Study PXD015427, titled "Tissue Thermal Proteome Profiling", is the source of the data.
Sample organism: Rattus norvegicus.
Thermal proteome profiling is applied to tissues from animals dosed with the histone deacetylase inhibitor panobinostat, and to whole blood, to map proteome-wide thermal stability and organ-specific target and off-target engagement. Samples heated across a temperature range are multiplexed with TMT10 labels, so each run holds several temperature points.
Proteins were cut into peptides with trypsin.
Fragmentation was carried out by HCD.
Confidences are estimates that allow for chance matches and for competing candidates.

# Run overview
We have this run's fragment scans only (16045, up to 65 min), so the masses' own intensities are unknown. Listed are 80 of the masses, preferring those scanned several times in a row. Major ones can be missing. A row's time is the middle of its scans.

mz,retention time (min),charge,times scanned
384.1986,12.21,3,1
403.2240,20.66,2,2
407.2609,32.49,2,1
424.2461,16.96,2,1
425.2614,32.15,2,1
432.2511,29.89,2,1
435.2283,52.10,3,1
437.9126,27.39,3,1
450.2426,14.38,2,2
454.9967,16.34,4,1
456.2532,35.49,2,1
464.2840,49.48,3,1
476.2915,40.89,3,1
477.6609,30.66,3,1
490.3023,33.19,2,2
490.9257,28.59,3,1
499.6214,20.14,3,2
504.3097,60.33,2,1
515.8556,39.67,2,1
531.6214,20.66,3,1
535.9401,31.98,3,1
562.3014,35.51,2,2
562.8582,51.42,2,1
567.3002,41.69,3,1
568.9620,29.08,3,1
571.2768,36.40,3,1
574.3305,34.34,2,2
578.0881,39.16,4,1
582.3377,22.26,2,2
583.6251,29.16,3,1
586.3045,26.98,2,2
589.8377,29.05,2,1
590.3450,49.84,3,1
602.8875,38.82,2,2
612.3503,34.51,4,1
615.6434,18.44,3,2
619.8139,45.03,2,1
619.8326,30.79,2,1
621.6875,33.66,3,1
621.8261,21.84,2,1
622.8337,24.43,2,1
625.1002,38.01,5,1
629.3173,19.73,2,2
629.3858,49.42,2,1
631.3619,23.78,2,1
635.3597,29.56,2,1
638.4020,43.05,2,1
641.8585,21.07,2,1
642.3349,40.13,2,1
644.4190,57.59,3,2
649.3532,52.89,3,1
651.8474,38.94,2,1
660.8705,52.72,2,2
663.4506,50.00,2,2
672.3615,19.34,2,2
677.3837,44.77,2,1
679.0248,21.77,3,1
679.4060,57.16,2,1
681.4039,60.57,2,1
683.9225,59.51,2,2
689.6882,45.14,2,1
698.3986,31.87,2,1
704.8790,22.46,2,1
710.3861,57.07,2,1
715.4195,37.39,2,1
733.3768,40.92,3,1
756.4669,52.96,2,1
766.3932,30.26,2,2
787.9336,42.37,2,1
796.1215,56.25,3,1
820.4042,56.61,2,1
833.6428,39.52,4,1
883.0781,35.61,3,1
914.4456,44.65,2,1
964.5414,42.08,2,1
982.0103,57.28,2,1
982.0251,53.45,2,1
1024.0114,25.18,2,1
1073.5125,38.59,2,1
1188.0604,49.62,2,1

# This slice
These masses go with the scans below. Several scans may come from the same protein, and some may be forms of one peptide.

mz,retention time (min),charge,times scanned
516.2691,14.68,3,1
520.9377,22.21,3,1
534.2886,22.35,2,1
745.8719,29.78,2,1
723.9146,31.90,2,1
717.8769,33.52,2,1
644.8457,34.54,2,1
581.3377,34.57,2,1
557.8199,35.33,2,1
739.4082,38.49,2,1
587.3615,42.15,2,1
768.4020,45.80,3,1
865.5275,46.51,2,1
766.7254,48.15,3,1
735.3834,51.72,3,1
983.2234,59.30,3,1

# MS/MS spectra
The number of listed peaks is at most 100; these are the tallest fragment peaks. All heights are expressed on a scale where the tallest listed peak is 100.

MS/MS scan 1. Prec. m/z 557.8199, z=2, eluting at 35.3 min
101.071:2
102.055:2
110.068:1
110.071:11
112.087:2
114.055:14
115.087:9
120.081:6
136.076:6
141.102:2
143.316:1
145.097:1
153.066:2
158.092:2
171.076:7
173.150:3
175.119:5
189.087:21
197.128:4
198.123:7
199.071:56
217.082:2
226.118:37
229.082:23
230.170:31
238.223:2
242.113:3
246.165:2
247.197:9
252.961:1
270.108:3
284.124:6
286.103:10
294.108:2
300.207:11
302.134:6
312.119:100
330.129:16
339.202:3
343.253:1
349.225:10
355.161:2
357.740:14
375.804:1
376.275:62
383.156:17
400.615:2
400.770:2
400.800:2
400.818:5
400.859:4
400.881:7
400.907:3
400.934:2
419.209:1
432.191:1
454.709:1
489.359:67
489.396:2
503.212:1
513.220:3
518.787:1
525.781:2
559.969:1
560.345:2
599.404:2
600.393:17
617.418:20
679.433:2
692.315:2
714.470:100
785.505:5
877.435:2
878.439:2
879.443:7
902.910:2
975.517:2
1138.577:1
ID: (ac)-ADTAPQLK(tmt)
Match confidence: very high, 99%
Protein: m7GpppX diphosphatase (Dcps, Q8K4F7)
Assigned peaks: b3-H2O (312.12), y4 (714.47), y2 (489.36), y1 (376.28), internal-DT-H2O (199.07), internal-PQ (226.12), intact tag (230.17), b2 (229.08), internal-DT-CO (189.09), y3 (617.42), y3-NH3 (600.39), b4-H2O (383.16), b3 (330.13), y4²⁺ (357.74), b1 (114.06), y4-NH3²⁺ (349.23), internal-PQ-CO (198.12), a3 (302.13), y5 (785.51), internal-PQL (339.20), internal-DT (217.08), imm Q (101.07), y3-H2O (599.40)

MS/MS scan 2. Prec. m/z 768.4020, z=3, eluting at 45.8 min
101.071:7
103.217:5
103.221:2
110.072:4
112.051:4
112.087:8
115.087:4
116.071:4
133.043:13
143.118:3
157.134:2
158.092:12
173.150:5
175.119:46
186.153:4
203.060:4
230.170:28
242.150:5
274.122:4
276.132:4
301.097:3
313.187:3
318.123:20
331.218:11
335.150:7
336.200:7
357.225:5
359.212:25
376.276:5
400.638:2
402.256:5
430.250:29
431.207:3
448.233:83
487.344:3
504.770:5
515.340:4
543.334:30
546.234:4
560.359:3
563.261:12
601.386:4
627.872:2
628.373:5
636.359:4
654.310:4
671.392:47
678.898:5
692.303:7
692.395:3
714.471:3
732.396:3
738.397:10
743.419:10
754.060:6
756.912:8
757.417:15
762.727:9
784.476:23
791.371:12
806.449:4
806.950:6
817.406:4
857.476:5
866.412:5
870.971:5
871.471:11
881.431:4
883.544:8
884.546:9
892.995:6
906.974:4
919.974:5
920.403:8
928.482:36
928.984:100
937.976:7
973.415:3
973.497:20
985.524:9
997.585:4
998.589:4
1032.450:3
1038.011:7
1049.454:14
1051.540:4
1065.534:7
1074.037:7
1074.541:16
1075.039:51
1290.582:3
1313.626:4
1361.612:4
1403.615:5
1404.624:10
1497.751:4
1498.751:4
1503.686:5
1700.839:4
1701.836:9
ID: (tmt)-EAIQLVNTREEVEDLC(cam)R
Match confidence: very high, 99%
Protein: Delta-1-pyrroline-5-carboxylate synthase (Aldh18a1, A0A8I6AAN3)
Assigned peaks: y3 (448.23), b4 (671.39), y1 (175.12), b14²⁺ (928.48), b3 (543.33), b2 (430.25), intact tag (230.17), b1 (359.21), b5 (784.48), y2-NH3 (318.12), y8 (1049.45), imm C(cam) (133.04), y1-NH3 (158.09), y4 (563.26), y6 (791.37), a1 (331.22), b13²⁺ iso1 (871.47), p-NH3³⁺ (762.73), imm R-NH3 (112.09), b11²⁺ (756.91), b6 (883.54), imm Q (101.07), y5 (692.30), y2 (335.15), b12²⁺ iso1 (806.95), b13²⁺ (870.97), internal-IQ (242.15), b14-NH3²⁺ (919.97), a2 (402.26), y11-NH3 (1403.62), internal-LC(cam) (274.12), b7 iso1 (998.59), b7 (997.59), a3 (515.34), b12²⁺ (806.45), y4-NH3 (546.23), b10²⁺ (692.40), y3-NH3 (431.21), internal-AIQ (313.19), b9²⁺ (627.87)

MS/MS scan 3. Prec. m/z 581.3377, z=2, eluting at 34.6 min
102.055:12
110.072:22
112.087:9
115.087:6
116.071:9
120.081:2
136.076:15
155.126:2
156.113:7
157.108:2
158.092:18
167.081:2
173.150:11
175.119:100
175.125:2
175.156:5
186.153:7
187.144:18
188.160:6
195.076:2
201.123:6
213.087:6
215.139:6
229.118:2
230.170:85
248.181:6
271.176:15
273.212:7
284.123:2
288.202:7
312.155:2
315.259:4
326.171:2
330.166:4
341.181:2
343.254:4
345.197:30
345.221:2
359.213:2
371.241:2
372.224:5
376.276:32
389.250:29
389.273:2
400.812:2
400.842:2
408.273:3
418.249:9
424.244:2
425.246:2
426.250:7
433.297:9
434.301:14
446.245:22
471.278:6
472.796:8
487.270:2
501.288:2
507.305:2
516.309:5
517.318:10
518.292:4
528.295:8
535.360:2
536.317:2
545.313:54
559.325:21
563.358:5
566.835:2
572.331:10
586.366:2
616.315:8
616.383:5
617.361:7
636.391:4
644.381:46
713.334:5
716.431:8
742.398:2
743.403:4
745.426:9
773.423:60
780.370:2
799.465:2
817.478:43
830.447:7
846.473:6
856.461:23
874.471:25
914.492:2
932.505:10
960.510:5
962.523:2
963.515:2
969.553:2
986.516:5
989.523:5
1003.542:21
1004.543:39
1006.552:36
ID: (tmt)-DTVVETIR
Match confidence: very high, 99%
Protein: Murinoglobulin-2 (Mug2, Q6IE52)
Assigned peaks: y1 (175.12), intact tag (230.17), b5 (773.42), b3 (545.31), b4 (644.38), y7 (817.48), b1 (345.20), y3 (389.25), b6 (874.47), b6-H2O (856.46), b2 (446.25), y1-NH3 (158.09), internal-TI-CO (187.14), y2-NH3 (271.18), imm E (102.06), a3 (517.32), p-H2O²⁺ (572.33), a2 (418.25), imm R-NH3 (112.09), a5 (745.43), y6 (716.43), y2 (288.20), y5 (617.36), internal-TI (215.14), internal-TV (201.12), a6 (846.47), a4 (616.38), y3-NH3 (372.22), internal-VET (330.17), y4 (518.29), internal-VET-H2O (312.16), y1-H2O (157.11), y7-H2O (799.47), internal-VE (229.12), y3-H2O (371.24), b7-H2O (969.55)

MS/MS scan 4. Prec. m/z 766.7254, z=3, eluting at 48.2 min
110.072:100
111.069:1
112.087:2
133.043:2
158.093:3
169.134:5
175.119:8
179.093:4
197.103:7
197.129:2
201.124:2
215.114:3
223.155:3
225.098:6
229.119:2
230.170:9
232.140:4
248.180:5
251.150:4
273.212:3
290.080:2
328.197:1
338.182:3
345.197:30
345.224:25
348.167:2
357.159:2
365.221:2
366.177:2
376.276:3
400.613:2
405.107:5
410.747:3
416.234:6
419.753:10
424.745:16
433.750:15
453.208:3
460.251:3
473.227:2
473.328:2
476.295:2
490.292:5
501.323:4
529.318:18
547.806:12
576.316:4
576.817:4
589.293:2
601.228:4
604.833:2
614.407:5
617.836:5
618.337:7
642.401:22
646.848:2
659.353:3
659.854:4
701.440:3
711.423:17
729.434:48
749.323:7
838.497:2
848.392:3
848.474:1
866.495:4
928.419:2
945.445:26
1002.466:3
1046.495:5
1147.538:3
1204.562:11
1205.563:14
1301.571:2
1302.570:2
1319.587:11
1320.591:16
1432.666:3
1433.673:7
ID: (tmt)-N(deam)ALISHLDGTTPVC(cam)EDIGR
Match confidence: very high, 99%
Protein: Cytochrome b-c1 complex subunit 1, mitochondrial (Uqcrc1, Q68FY0)
Assigned peaks: imm H (110.07), b5 (729.43), b1 (345.20), y8 (945.45), y3 (345.22), b4 (642.40), b3 (529.32), b5-H2O (711.42), b6-H2O²⁺ (424.75), y12 iso1 (1320.59), b6²⁺ (433.75), y11 iso1 (1205.56), b8²⁺ (547.81), y12 (1319.59), y11 (1204.56), intact tag (230.17), y1 (175.12), b10-H2O²⁺ iso1 (618.34), y6 (749.32), internal-SH-CO (197.10), b2 (416.23), internal-SH (225.10), y9 (1046.50), internal-C(cam)ED (405.11), b10-H2O²⁺ (617.84), internal-PV-CO (169.13), a4 (614.41), b7²⁺ (490.29), b6 (866.50), b9²⁺ iso1 (576.82), b9²⁺ (576.32), internal-PVC(cam)ED (601.23), y2 (232.14), a3 (501.32), internal-HL (251.15), y13 (1432.67), y4 (460.25), a5 (701.44), y10 (1147.54), internal-HL-CO (223.16), y2-NH3 (215.11), internal-ISH (338.18), y1-NH3 (158.09), internal-SHLD (453.21), y7 (848.39), internal-PV (197.13), y5 (589.29), y12-NH3 (1302.57), internal-HLD (366.18), internal-PVC(cam) (357.16), y8-NH3 (928.42), imm C(cam) (133.04), internal-C(cam)E (290.08), internal-LD (229.12), y8²⁺ (473.23), a6 (838.50), internal-IS (201.12), y12-H2O (1301.57), imm R-NH3 (112.09), y3-NH3 (328.20), b6-H2O (848.47)

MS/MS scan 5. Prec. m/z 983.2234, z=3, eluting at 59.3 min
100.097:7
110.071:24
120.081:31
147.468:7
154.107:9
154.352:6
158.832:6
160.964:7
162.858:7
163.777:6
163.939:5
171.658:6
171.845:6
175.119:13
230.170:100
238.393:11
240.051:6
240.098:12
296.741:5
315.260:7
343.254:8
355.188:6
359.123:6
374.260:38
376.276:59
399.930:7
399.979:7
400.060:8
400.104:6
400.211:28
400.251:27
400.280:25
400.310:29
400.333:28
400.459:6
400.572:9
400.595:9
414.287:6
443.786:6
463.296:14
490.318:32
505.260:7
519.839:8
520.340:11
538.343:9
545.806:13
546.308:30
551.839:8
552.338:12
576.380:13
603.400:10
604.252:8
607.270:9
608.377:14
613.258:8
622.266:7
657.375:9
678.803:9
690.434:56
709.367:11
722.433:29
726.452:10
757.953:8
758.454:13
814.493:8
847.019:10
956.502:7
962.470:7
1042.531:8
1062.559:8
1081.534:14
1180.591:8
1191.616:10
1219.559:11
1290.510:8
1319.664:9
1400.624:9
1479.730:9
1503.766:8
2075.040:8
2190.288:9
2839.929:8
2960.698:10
ID: (tmt)-K(tmt)TPM(ox)GIILDALEQQEDSINK(tmt) picked at isotope +1
Match confidence: high, 90%
Also possible: (tmt)-K(tmt)TP(ox)MGIILDALEQQEDSINK(tmt) picked at isotope +1, very low, 10%
The peaks do not settle the modification site.
Protein: PRA1 family protein 3 (Arl6ip5, Q9ES40)
Assigned peaks (best match): intact tag (230.17), y1 (376.28), y4 (690.43), y2 (490.32), b9²⁺ (722.43), b7²⁺ (608.38), b10²⁺ iso1 (758.45), b6²⁺ iso1 (552.34), y3 (603.40), y9 (1319.66), y7 (1062.56), y19²⁺ (1180.59), y11 (1503.77), b10²⁺ (757.95), b6²⁺ (551.84), b11²⁺ (814.49)

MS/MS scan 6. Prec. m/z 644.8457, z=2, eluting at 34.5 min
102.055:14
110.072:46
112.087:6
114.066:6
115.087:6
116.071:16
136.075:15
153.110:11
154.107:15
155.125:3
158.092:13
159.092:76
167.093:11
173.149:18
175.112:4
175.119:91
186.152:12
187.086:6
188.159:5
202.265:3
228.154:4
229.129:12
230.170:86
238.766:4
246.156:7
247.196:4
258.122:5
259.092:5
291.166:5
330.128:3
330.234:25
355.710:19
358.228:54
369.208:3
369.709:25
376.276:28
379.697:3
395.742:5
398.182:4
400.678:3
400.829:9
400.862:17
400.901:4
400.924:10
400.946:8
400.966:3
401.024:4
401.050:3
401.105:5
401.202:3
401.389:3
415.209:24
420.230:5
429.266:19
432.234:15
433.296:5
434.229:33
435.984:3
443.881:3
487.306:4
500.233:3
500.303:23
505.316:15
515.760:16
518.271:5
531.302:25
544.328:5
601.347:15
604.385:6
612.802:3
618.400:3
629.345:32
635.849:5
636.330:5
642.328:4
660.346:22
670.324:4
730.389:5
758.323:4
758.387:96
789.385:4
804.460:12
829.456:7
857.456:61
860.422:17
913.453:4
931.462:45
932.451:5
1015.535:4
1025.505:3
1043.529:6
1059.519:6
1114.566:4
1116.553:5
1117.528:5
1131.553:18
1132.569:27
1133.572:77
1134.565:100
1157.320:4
ID: (tmt)-QAAEEVWAR
Match confidence: very high, 99%
Protein: Transmembrane protein 209 (Tmem209, Q68FR5)
Assigned peaks: b5 (758.39), y1 (175.12), intact tag (230.17), imm W (159.09), b6 (857.46), b1 (358.23), y8 (931.46), b4 (629.35), a1 (330.23), y4 (531.30), y3-NH3 (415.21), b3 (500.30), y5 (660.35), b2 (429.27), y7 (860.42), a4 (601.35), y3 (432.23), imm E (102.06), y1-NH3 (158.09), y2-NH3 (229.13), y2 (246.16), a6 (829.46), b7 (1043.53), imm R-NH3 (112.09), internal-WA (258.12), p-NH3²⁺ (636.33), a5 (730.39), internal-EE (259.09), y6 (789.39), a7 (1015.54), b8 (1114.57), y8-H2O (913.45), internal-AEE (330.13)

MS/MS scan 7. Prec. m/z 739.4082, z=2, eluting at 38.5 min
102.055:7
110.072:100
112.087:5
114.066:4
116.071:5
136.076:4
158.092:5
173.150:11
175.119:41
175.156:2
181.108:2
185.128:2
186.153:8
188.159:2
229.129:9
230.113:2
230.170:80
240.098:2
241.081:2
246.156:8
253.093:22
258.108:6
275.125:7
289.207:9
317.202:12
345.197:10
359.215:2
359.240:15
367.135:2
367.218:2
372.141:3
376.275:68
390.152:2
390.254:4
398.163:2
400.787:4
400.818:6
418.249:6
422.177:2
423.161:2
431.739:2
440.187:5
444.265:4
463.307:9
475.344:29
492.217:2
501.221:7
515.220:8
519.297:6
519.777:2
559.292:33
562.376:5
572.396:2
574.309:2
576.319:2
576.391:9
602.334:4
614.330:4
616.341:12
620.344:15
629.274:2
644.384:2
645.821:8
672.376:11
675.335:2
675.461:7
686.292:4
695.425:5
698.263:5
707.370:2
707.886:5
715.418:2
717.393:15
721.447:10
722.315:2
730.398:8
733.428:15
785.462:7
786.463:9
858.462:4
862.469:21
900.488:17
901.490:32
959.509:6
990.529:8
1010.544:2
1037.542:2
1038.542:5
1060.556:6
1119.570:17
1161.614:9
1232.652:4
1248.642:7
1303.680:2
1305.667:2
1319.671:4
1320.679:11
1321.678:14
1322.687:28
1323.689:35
ID: (tmt)-STTTLEQEIAR
Match confidence: very high, 99%
Protein: DnaJ homolog subfamily C member 17 (Dnajc17, D3ZSC8)
Assigned peaks: intact tag (230.17), y1 (175.12), b6 (862.47), b8 (1119.57), b4 (620.34), b5 (733.43), y3 (359.24), b1 (317.20), y5 (616.34), y10 (1161.61), y2-NH3 (229.13), a1 (289.21), b7 (990.53), p-H2O²⁺ (730.40), y2 (246.16), imm E (102.06), y8 (959.51), b2 (418.25), y9 (1060.56), b3 (519.30), y1-NH3 (158.09), imm R-NH3 (112.09), y7 (858.46), b4-H2O (602.33), a2 (390.25), b9 (1232.65), b10 (1303.68), b5-H2O (715.42)

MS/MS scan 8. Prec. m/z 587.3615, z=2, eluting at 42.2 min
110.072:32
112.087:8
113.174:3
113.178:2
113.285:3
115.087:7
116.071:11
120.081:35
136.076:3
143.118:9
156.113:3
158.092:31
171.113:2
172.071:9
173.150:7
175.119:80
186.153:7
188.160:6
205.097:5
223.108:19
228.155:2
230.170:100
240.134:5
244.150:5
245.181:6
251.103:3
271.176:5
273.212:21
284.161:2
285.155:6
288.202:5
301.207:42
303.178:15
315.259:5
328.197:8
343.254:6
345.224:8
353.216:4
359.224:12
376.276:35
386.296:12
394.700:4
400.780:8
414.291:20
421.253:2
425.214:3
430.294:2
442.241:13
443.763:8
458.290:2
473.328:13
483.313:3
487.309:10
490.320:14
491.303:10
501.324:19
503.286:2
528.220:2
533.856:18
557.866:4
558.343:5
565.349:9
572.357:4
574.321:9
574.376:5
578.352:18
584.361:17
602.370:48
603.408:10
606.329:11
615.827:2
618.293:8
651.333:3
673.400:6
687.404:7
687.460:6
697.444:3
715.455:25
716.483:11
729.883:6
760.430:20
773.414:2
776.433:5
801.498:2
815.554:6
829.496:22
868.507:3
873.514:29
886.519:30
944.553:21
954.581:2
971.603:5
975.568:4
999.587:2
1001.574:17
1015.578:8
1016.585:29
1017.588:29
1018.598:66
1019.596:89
ID: (tmt)-AISTLNGLR
Match confidence: very high, 99%
Protein: ELAV-like protein 1 (Elavl1, B5DF91)
Assigned peaks: intact tag (230.17), y1 (175.12), b4 (602.37), b1 (301.21), y1-NH3 (158.09), b7 (886.52), y8 (873.51), b5 (715.46), b6 (829.50), a1 (273.21), y7 (760.43), b2 (414.29), b3 (501.32), p-H2O²⁺ (578.35), b4-H2O (584.36), y4-NH3 (442.24), a3 (473.33), a2 (386.30), y3-NH3 (328.20), y3 (345.22), imm R-NH3 (112.09), y6 (673.40), internal-LNG (285.16), a5 (687.46), y2-NH3 (271.18), a4 (574.38), y2 (288.20), b3-H2O (483.31), b5-H2O (697.44), b7-H2O (868.51), a6 (801.50)

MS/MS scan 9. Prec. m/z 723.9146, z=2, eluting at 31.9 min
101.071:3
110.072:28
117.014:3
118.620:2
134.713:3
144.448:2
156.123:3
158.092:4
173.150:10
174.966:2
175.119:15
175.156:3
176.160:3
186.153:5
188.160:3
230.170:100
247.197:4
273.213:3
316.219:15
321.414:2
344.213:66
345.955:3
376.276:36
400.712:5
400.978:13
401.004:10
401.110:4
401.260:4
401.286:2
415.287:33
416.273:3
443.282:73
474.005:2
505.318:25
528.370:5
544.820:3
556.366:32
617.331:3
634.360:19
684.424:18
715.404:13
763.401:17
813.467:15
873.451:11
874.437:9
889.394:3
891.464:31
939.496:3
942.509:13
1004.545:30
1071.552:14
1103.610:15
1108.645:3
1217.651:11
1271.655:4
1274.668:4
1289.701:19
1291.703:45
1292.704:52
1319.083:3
ID: (tmt)-NVIQEEEK(tmt)
Match confidence: very high, 99%
Protein: Myb-like, SWIRM and MPN domain-containing protein 1 (Mysm1, D4A7T9)
Assigned peaks: intact tag (230.17), b2 (443.28), b1 (344.21), y1 (376.28), a2 (415.29), b3 (556.37), y5 (891.46), y6 (1004.55), y2 (505.32), y3 (634.36), b4 (684.42), y4 (763.40), b5 (813.47), y7 (1103.61), a1 (316.22), b7 (1071.55), p-NH3²⁺ (715.40), b6 (942.51), y5-H2O (873.45), y5-NH3 (874.44), a3 (528.37), imm Q (101.07), y3-NH3 (617.33)

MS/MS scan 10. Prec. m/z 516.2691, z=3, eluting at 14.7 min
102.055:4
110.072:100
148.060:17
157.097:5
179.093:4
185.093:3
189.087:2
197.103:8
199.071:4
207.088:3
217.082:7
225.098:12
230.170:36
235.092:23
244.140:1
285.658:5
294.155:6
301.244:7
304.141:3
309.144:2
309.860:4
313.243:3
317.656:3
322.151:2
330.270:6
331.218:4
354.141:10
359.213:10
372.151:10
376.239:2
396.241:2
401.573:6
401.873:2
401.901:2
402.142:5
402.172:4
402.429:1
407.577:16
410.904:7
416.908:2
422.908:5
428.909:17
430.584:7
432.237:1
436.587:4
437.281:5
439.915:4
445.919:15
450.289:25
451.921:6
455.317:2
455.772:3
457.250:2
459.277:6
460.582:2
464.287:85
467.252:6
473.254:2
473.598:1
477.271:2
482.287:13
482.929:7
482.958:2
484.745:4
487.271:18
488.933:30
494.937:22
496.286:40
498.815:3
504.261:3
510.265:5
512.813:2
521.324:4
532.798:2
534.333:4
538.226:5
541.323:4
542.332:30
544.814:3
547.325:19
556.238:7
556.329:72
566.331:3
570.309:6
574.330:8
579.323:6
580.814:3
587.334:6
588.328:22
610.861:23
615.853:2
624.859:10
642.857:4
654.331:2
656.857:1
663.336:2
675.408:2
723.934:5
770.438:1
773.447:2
ID: (tmt)-EQM(ox)K(tmt)PSHSE
Match confidence: very high, 99%
Protein: Lysosomal dipeptide transporter MFSD1 (Mfsd1, D3ZV75)
Assigned peaks: imm H (110.07), b4²⁺ (496.29), intact tag (230.17), y2 (235.09), p-CH4SO³⁺ (494.94), b6²⁺ (588.33), b2 (487.27), y1 (148.06), y3-H2O (354.14), b1 (359.21), y3 (372.15), y2-H2O (217.08), y5 (556.24), b6-H2O²⁺ (579.32), b3-CH4SO (570.31), a2 (459.28), y5-H2O (538.23), p-H2O³⁺ (510.27), a1 (331.22), imm E (102.06), internal-PSH-H2O (304.14), b5²⁺ (544.81), y6²⁺ (457.25), internal-PSH (322.15), b7²⁺ (656.86)

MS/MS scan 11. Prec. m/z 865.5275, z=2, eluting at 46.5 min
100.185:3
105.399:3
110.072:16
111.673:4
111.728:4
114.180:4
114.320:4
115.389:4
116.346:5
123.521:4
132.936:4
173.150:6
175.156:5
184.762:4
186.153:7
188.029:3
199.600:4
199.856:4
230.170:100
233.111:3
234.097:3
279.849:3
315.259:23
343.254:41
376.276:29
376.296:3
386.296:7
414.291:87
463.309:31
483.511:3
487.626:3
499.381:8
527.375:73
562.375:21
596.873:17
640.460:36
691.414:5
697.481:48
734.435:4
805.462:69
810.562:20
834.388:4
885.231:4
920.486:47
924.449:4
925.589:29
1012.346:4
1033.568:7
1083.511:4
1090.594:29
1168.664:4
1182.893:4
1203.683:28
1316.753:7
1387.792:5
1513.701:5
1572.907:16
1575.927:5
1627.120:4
ID: (tmt)-LIALGEENATLK(tmt)
Match confidence: low, 50%
Also possible: (tmt)-LAILGEENATLK(tmt), very low, 35%
These differ by one swap of neighbours.
Protein: Nuclear factor interleukin-3-regulated protein (Nfil3, Q6IMZ0), if the peptide is right
Assigned peaks (best match): intact tag (230.17), b3 (527.38), b5 (697.48), b1 (343.25), b4 (640.46), y1 (376.28), y8 (1090.59), y9 (1203.68), a1 (315.26), a3 (499.38), y7 (1033.57), y11 (1387.79)

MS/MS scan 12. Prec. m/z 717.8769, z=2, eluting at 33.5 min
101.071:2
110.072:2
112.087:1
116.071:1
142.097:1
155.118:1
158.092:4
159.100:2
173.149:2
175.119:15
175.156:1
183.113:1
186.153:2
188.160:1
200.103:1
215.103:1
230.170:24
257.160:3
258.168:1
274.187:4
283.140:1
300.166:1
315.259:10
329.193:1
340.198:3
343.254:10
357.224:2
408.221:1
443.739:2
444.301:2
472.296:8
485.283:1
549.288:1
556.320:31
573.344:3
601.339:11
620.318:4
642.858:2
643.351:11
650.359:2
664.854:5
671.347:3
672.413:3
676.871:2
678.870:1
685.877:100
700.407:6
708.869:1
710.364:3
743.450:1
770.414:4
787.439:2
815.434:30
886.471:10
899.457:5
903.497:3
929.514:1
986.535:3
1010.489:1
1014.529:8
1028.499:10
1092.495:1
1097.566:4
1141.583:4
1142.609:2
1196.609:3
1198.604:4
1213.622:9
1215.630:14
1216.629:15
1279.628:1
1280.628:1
ID: (tmt)-IEEVDAQM(ox)VR
Match confidence: very high, 99%
Protein: Cytochrome b-c1 complex subunit 1, mitochondrial (Uqcrc1, Q68FY0)
Assigned peaks: p-CH4SO²⁺ (685.88), y5-CH4SO (556.32), b5 (815.43), intact tag (230.17), y1 (175.12), b3 (601.34), y9-CH4SO (1028.50), b1 (343.25), a1 (315.26), b6 (886.47), b7 (1014.53), b2 (472.30), b4 (700.41), y8-CH4SO (899.46), b8-CH4SO (1097.57), y2 (274.19), y5 (620.32), y7-CH4SO (770.41), y1-NH3 (158.09), y2-NH3 (257.16), a7 (986.54), a3 (573.34), y6-CH4SO (671.35), a4 (672.41), a2 (444.30), imm Q (101.07), y3-CH4SO (357.22), a5 (787.44), imm R-NH3 (112.09), p-H2O²⁺ (708.87), y4-CH4SO (485.28), y9 (1092.50)

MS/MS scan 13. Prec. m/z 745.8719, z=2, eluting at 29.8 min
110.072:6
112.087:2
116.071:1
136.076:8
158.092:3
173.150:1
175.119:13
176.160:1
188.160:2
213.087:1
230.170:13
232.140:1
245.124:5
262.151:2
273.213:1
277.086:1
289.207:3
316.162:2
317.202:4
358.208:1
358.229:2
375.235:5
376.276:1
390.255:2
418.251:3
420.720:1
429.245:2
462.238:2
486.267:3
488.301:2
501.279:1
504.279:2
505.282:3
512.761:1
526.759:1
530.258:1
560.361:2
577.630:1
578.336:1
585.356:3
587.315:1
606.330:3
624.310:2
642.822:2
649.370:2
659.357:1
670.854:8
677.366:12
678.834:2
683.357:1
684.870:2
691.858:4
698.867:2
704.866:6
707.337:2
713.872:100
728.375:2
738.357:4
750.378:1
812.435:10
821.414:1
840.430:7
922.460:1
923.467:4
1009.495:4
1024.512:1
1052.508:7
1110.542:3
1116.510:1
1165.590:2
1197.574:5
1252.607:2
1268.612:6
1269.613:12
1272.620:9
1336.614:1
ID: (tmt)-STSTAYM(ox)ELSR
Match confidence: very high, 99%
Protein: Ig-like domain-containing protein (A0ABK0L975)
Assigned peaks: p-CH4SO²⁺ (713.87), intact tag (230.17), y1 (175.12), b5 (677.37), a6 (812.44), imm Y (136.08), b6 (840.43), b8-CH4SO (1052.51), y3 (375.24), y2-NH3 (245.12), b1 (317.20), b7-CH4SO (923.47), y9-CH4SO (1009.50), b4 (606.33), y1-NH3 (158.09), y10-CH4SO (1110.54), b3 (505.28), y4-H2O (486.27), a1 (289.21), b2 (418.25), b9-CH4SO (1165.59), a5 (649.37), imm R-NH3 (112.09), y2 (262.15), a2 (390.26), y4 (504.28), b8 (1116.51), y6-CH4SO (750.38), y8-CH4SO (922.46), y5-CH4SO (587.32), y3-NH3 (358.21), y7-CH4SO (821.41), a4 (578.34), b5-H2O (659.36)

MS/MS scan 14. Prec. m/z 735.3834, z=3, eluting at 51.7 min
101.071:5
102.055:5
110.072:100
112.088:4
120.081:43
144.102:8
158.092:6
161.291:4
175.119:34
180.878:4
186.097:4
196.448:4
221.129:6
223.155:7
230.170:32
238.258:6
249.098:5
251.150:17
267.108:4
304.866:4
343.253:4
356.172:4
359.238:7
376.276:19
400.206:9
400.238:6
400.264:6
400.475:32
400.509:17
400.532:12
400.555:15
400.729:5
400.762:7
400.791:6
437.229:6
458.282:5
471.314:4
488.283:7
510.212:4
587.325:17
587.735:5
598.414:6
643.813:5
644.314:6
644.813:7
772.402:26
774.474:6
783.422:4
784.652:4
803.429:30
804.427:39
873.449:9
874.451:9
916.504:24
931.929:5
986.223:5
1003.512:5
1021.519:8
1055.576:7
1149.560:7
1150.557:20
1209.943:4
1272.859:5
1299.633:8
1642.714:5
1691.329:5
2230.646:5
ID: (tmt)-DLEGQTFEHLSVEELAR picked at isotope +2
Match confidence: very high, 98%
Protein: Myb-like, SWIRM and MPN domain-containing protein 1 (Mysm1, D4A7T9)
Assigned peaks: imm H (110.07), imm F (120.08), y7 iso1 (804.43), y1 (175.12), intact tag (230.17), y7 (803.43), b5 (772.40), y8 (916.50), b8 iso1 (1150.56), b3 (587.33), internal-HL (251.15), b6 iso1 (874.45), b6 (873.45), b8 (1149.56), y4 (488.28), b9²⁺ iso2 (644.81), y3 (359.24), internal-HL-CO (223.16), y1-NH3 (158.09), b9²⁺ iso1 (644.31), imm Q (101.07), b9²⁺ (643.81), internal-EH-H2O (249.10), b2 (458.28), imm E (102.06), b7-NH3 (1003.51), internal-EH (267.11), imm R-NH3 (112.09)

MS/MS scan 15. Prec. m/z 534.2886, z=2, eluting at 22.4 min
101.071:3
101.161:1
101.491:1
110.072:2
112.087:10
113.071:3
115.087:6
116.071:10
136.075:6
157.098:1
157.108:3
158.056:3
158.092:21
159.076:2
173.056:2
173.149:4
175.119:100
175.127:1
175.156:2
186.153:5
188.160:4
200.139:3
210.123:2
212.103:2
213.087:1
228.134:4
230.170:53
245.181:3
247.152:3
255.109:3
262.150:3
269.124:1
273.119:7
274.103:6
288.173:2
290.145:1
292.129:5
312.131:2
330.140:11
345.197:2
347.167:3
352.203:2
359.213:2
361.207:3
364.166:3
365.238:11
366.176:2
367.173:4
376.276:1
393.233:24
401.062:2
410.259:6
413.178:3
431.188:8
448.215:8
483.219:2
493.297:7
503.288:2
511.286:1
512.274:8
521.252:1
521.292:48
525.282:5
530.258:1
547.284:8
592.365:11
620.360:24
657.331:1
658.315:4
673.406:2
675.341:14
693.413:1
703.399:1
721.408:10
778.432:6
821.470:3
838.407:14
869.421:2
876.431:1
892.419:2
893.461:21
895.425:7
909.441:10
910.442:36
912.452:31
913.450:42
ID: (tmt)-YQVTGDR
Match confidence: very high, 99%
Protein: m7GpppX diphosphatase (Dcps, Q8K4F7)
Assigned peaks: y1 (175.12), intact tag (230.17), b2 (521.29), b3 (620.36), b1 (393.23), b6 (893.46), y1-NH3 (158.09), y6 (675.34), y3-NH3 (330.14), a3 (592.37), a1 (365.24), imm R-NH3 (112.09), b4 (721.41), y4-NH3 (431.19), y4 (448.22), y5 (547.28), y2-NH3 (273.12), a2 (493.30), internal-TGD (274.10), imm Y (136.08), b5 (778.43), p-H2O²⁺ (525.28), y6-NH3 (658.32), internal-QV (228.13), y1-H2O (157.11), y3 (347.17), imm Q (101.07), internal-QV-CO (200.14), internal-GD (173.06), internal-TG (159.08), a4 (693.41), y5-NH3 (530.26), y6-H2O (657.33), y2 (290.15), b4-H2O (703.40), b6-NH3 (876.43)

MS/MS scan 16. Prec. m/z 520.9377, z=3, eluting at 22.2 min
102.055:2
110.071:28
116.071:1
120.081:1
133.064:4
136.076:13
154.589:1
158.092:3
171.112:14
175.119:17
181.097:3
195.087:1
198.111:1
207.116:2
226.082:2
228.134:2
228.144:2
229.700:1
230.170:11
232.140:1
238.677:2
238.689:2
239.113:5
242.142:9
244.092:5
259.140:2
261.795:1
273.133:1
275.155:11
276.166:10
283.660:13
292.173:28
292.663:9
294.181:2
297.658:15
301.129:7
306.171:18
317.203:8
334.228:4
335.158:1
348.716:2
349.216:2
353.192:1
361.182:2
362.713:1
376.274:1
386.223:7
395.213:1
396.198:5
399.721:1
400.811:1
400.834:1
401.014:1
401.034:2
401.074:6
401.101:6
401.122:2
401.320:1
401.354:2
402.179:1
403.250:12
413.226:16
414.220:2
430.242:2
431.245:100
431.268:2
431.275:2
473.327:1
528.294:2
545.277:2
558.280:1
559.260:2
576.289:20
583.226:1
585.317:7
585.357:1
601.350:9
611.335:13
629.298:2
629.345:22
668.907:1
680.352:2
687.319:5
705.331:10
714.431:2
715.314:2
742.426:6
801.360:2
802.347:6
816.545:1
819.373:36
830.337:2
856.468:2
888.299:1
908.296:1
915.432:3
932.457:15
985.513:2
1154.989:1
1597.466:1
ID: unassigned

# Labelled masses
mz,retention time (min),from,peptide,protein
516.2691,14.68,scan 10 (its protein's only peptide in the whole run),(tmt)-EQM(ox)K(tmt)PSHSE,Mfsd1 (rests on one peptide)
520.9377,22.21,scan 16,not assigned,-
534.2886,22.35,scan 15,(tmt)-YQVTGDR,Dcps
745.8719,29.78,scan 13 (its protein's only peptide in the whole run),(tmt)-STSTAYM(ox)ELSR,Ig-like domain-containing protein (A0ABK0L975) (rests on one peptide)
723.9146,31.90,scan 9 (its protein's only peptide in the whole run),(tmt)-NVIQEEEK(tmt),Mysm1 (rests on one peptide)
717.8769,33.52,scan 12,(tmt)-IEEVDAQM(ox)VR,Uqcrc1
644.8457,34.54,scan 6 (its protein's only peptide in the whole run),(tmt)-QAAEEVWAR,Tmem209 (rests on one peptide)
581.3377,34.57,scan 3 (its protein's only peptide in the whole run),(tmt)-DTVVETIR,Mug2 (rests on one peptide)
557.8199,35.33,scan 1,(ac)-ADTAPQLK(tmt),Dcps
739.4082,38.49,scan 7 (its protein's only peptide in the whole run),(tmt)-STTTLEQEIAR,Dnajc17 (rests on one peptide)
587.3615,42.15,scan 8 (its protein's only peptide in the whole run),(tmt)-AISTLNGLR,Elavl1 (rests on one peptide)
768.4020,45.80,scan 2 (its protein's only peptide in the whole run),(tmt)-EAIQLVNTREEVEDLC(cam)R,Aldh18a1 (rests on one peptide)
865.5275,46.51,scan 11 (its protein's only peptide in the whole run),(tmt)-LIALGEENATLK(tmt) (uncertain),"Nfil3, if the peptide is right (rests on one peptide)"
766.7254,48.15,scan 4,(tmt)-N(deam)ALISHLDGTTPVC(cam)EDIGR,Uqcrc1
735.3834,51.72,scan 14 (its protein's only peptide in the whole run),(tmt)-DLEGQTFEHLSVEELAR picked at isotope +2,Mysm1 (rests on one peptide)
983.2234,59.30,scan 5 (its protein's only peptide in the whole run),(tmt)-K(tmt)TPM(ox)GIILDALEQQEDSINK(tmt) picked at isotope +1 (site uncertain),Arl6ip5 (rests on one peptide)

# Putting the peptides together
- Scans 1 and 15: 2 peptides of m7GpppX diphosphatase (Dcps, Q8K4F7). These scans cover residues 2-9 and 255-261 of its 336 residues.
- Scans 4 and 12: 2 peptides of Cytochrome b-c1 complex subunit 1, mitochondrial (Uqcrc1, Q68FY0). These scans cover residues 397-415 and 433-442 of its 480 residues.
- Scans 9 and 14: 2 peptides of Myb-like, SWIRM and MPN domain-containing protein 1 (Mysm1, D4A7T9). These scans cover residues 359-366 and 492-508 of its 810 residues.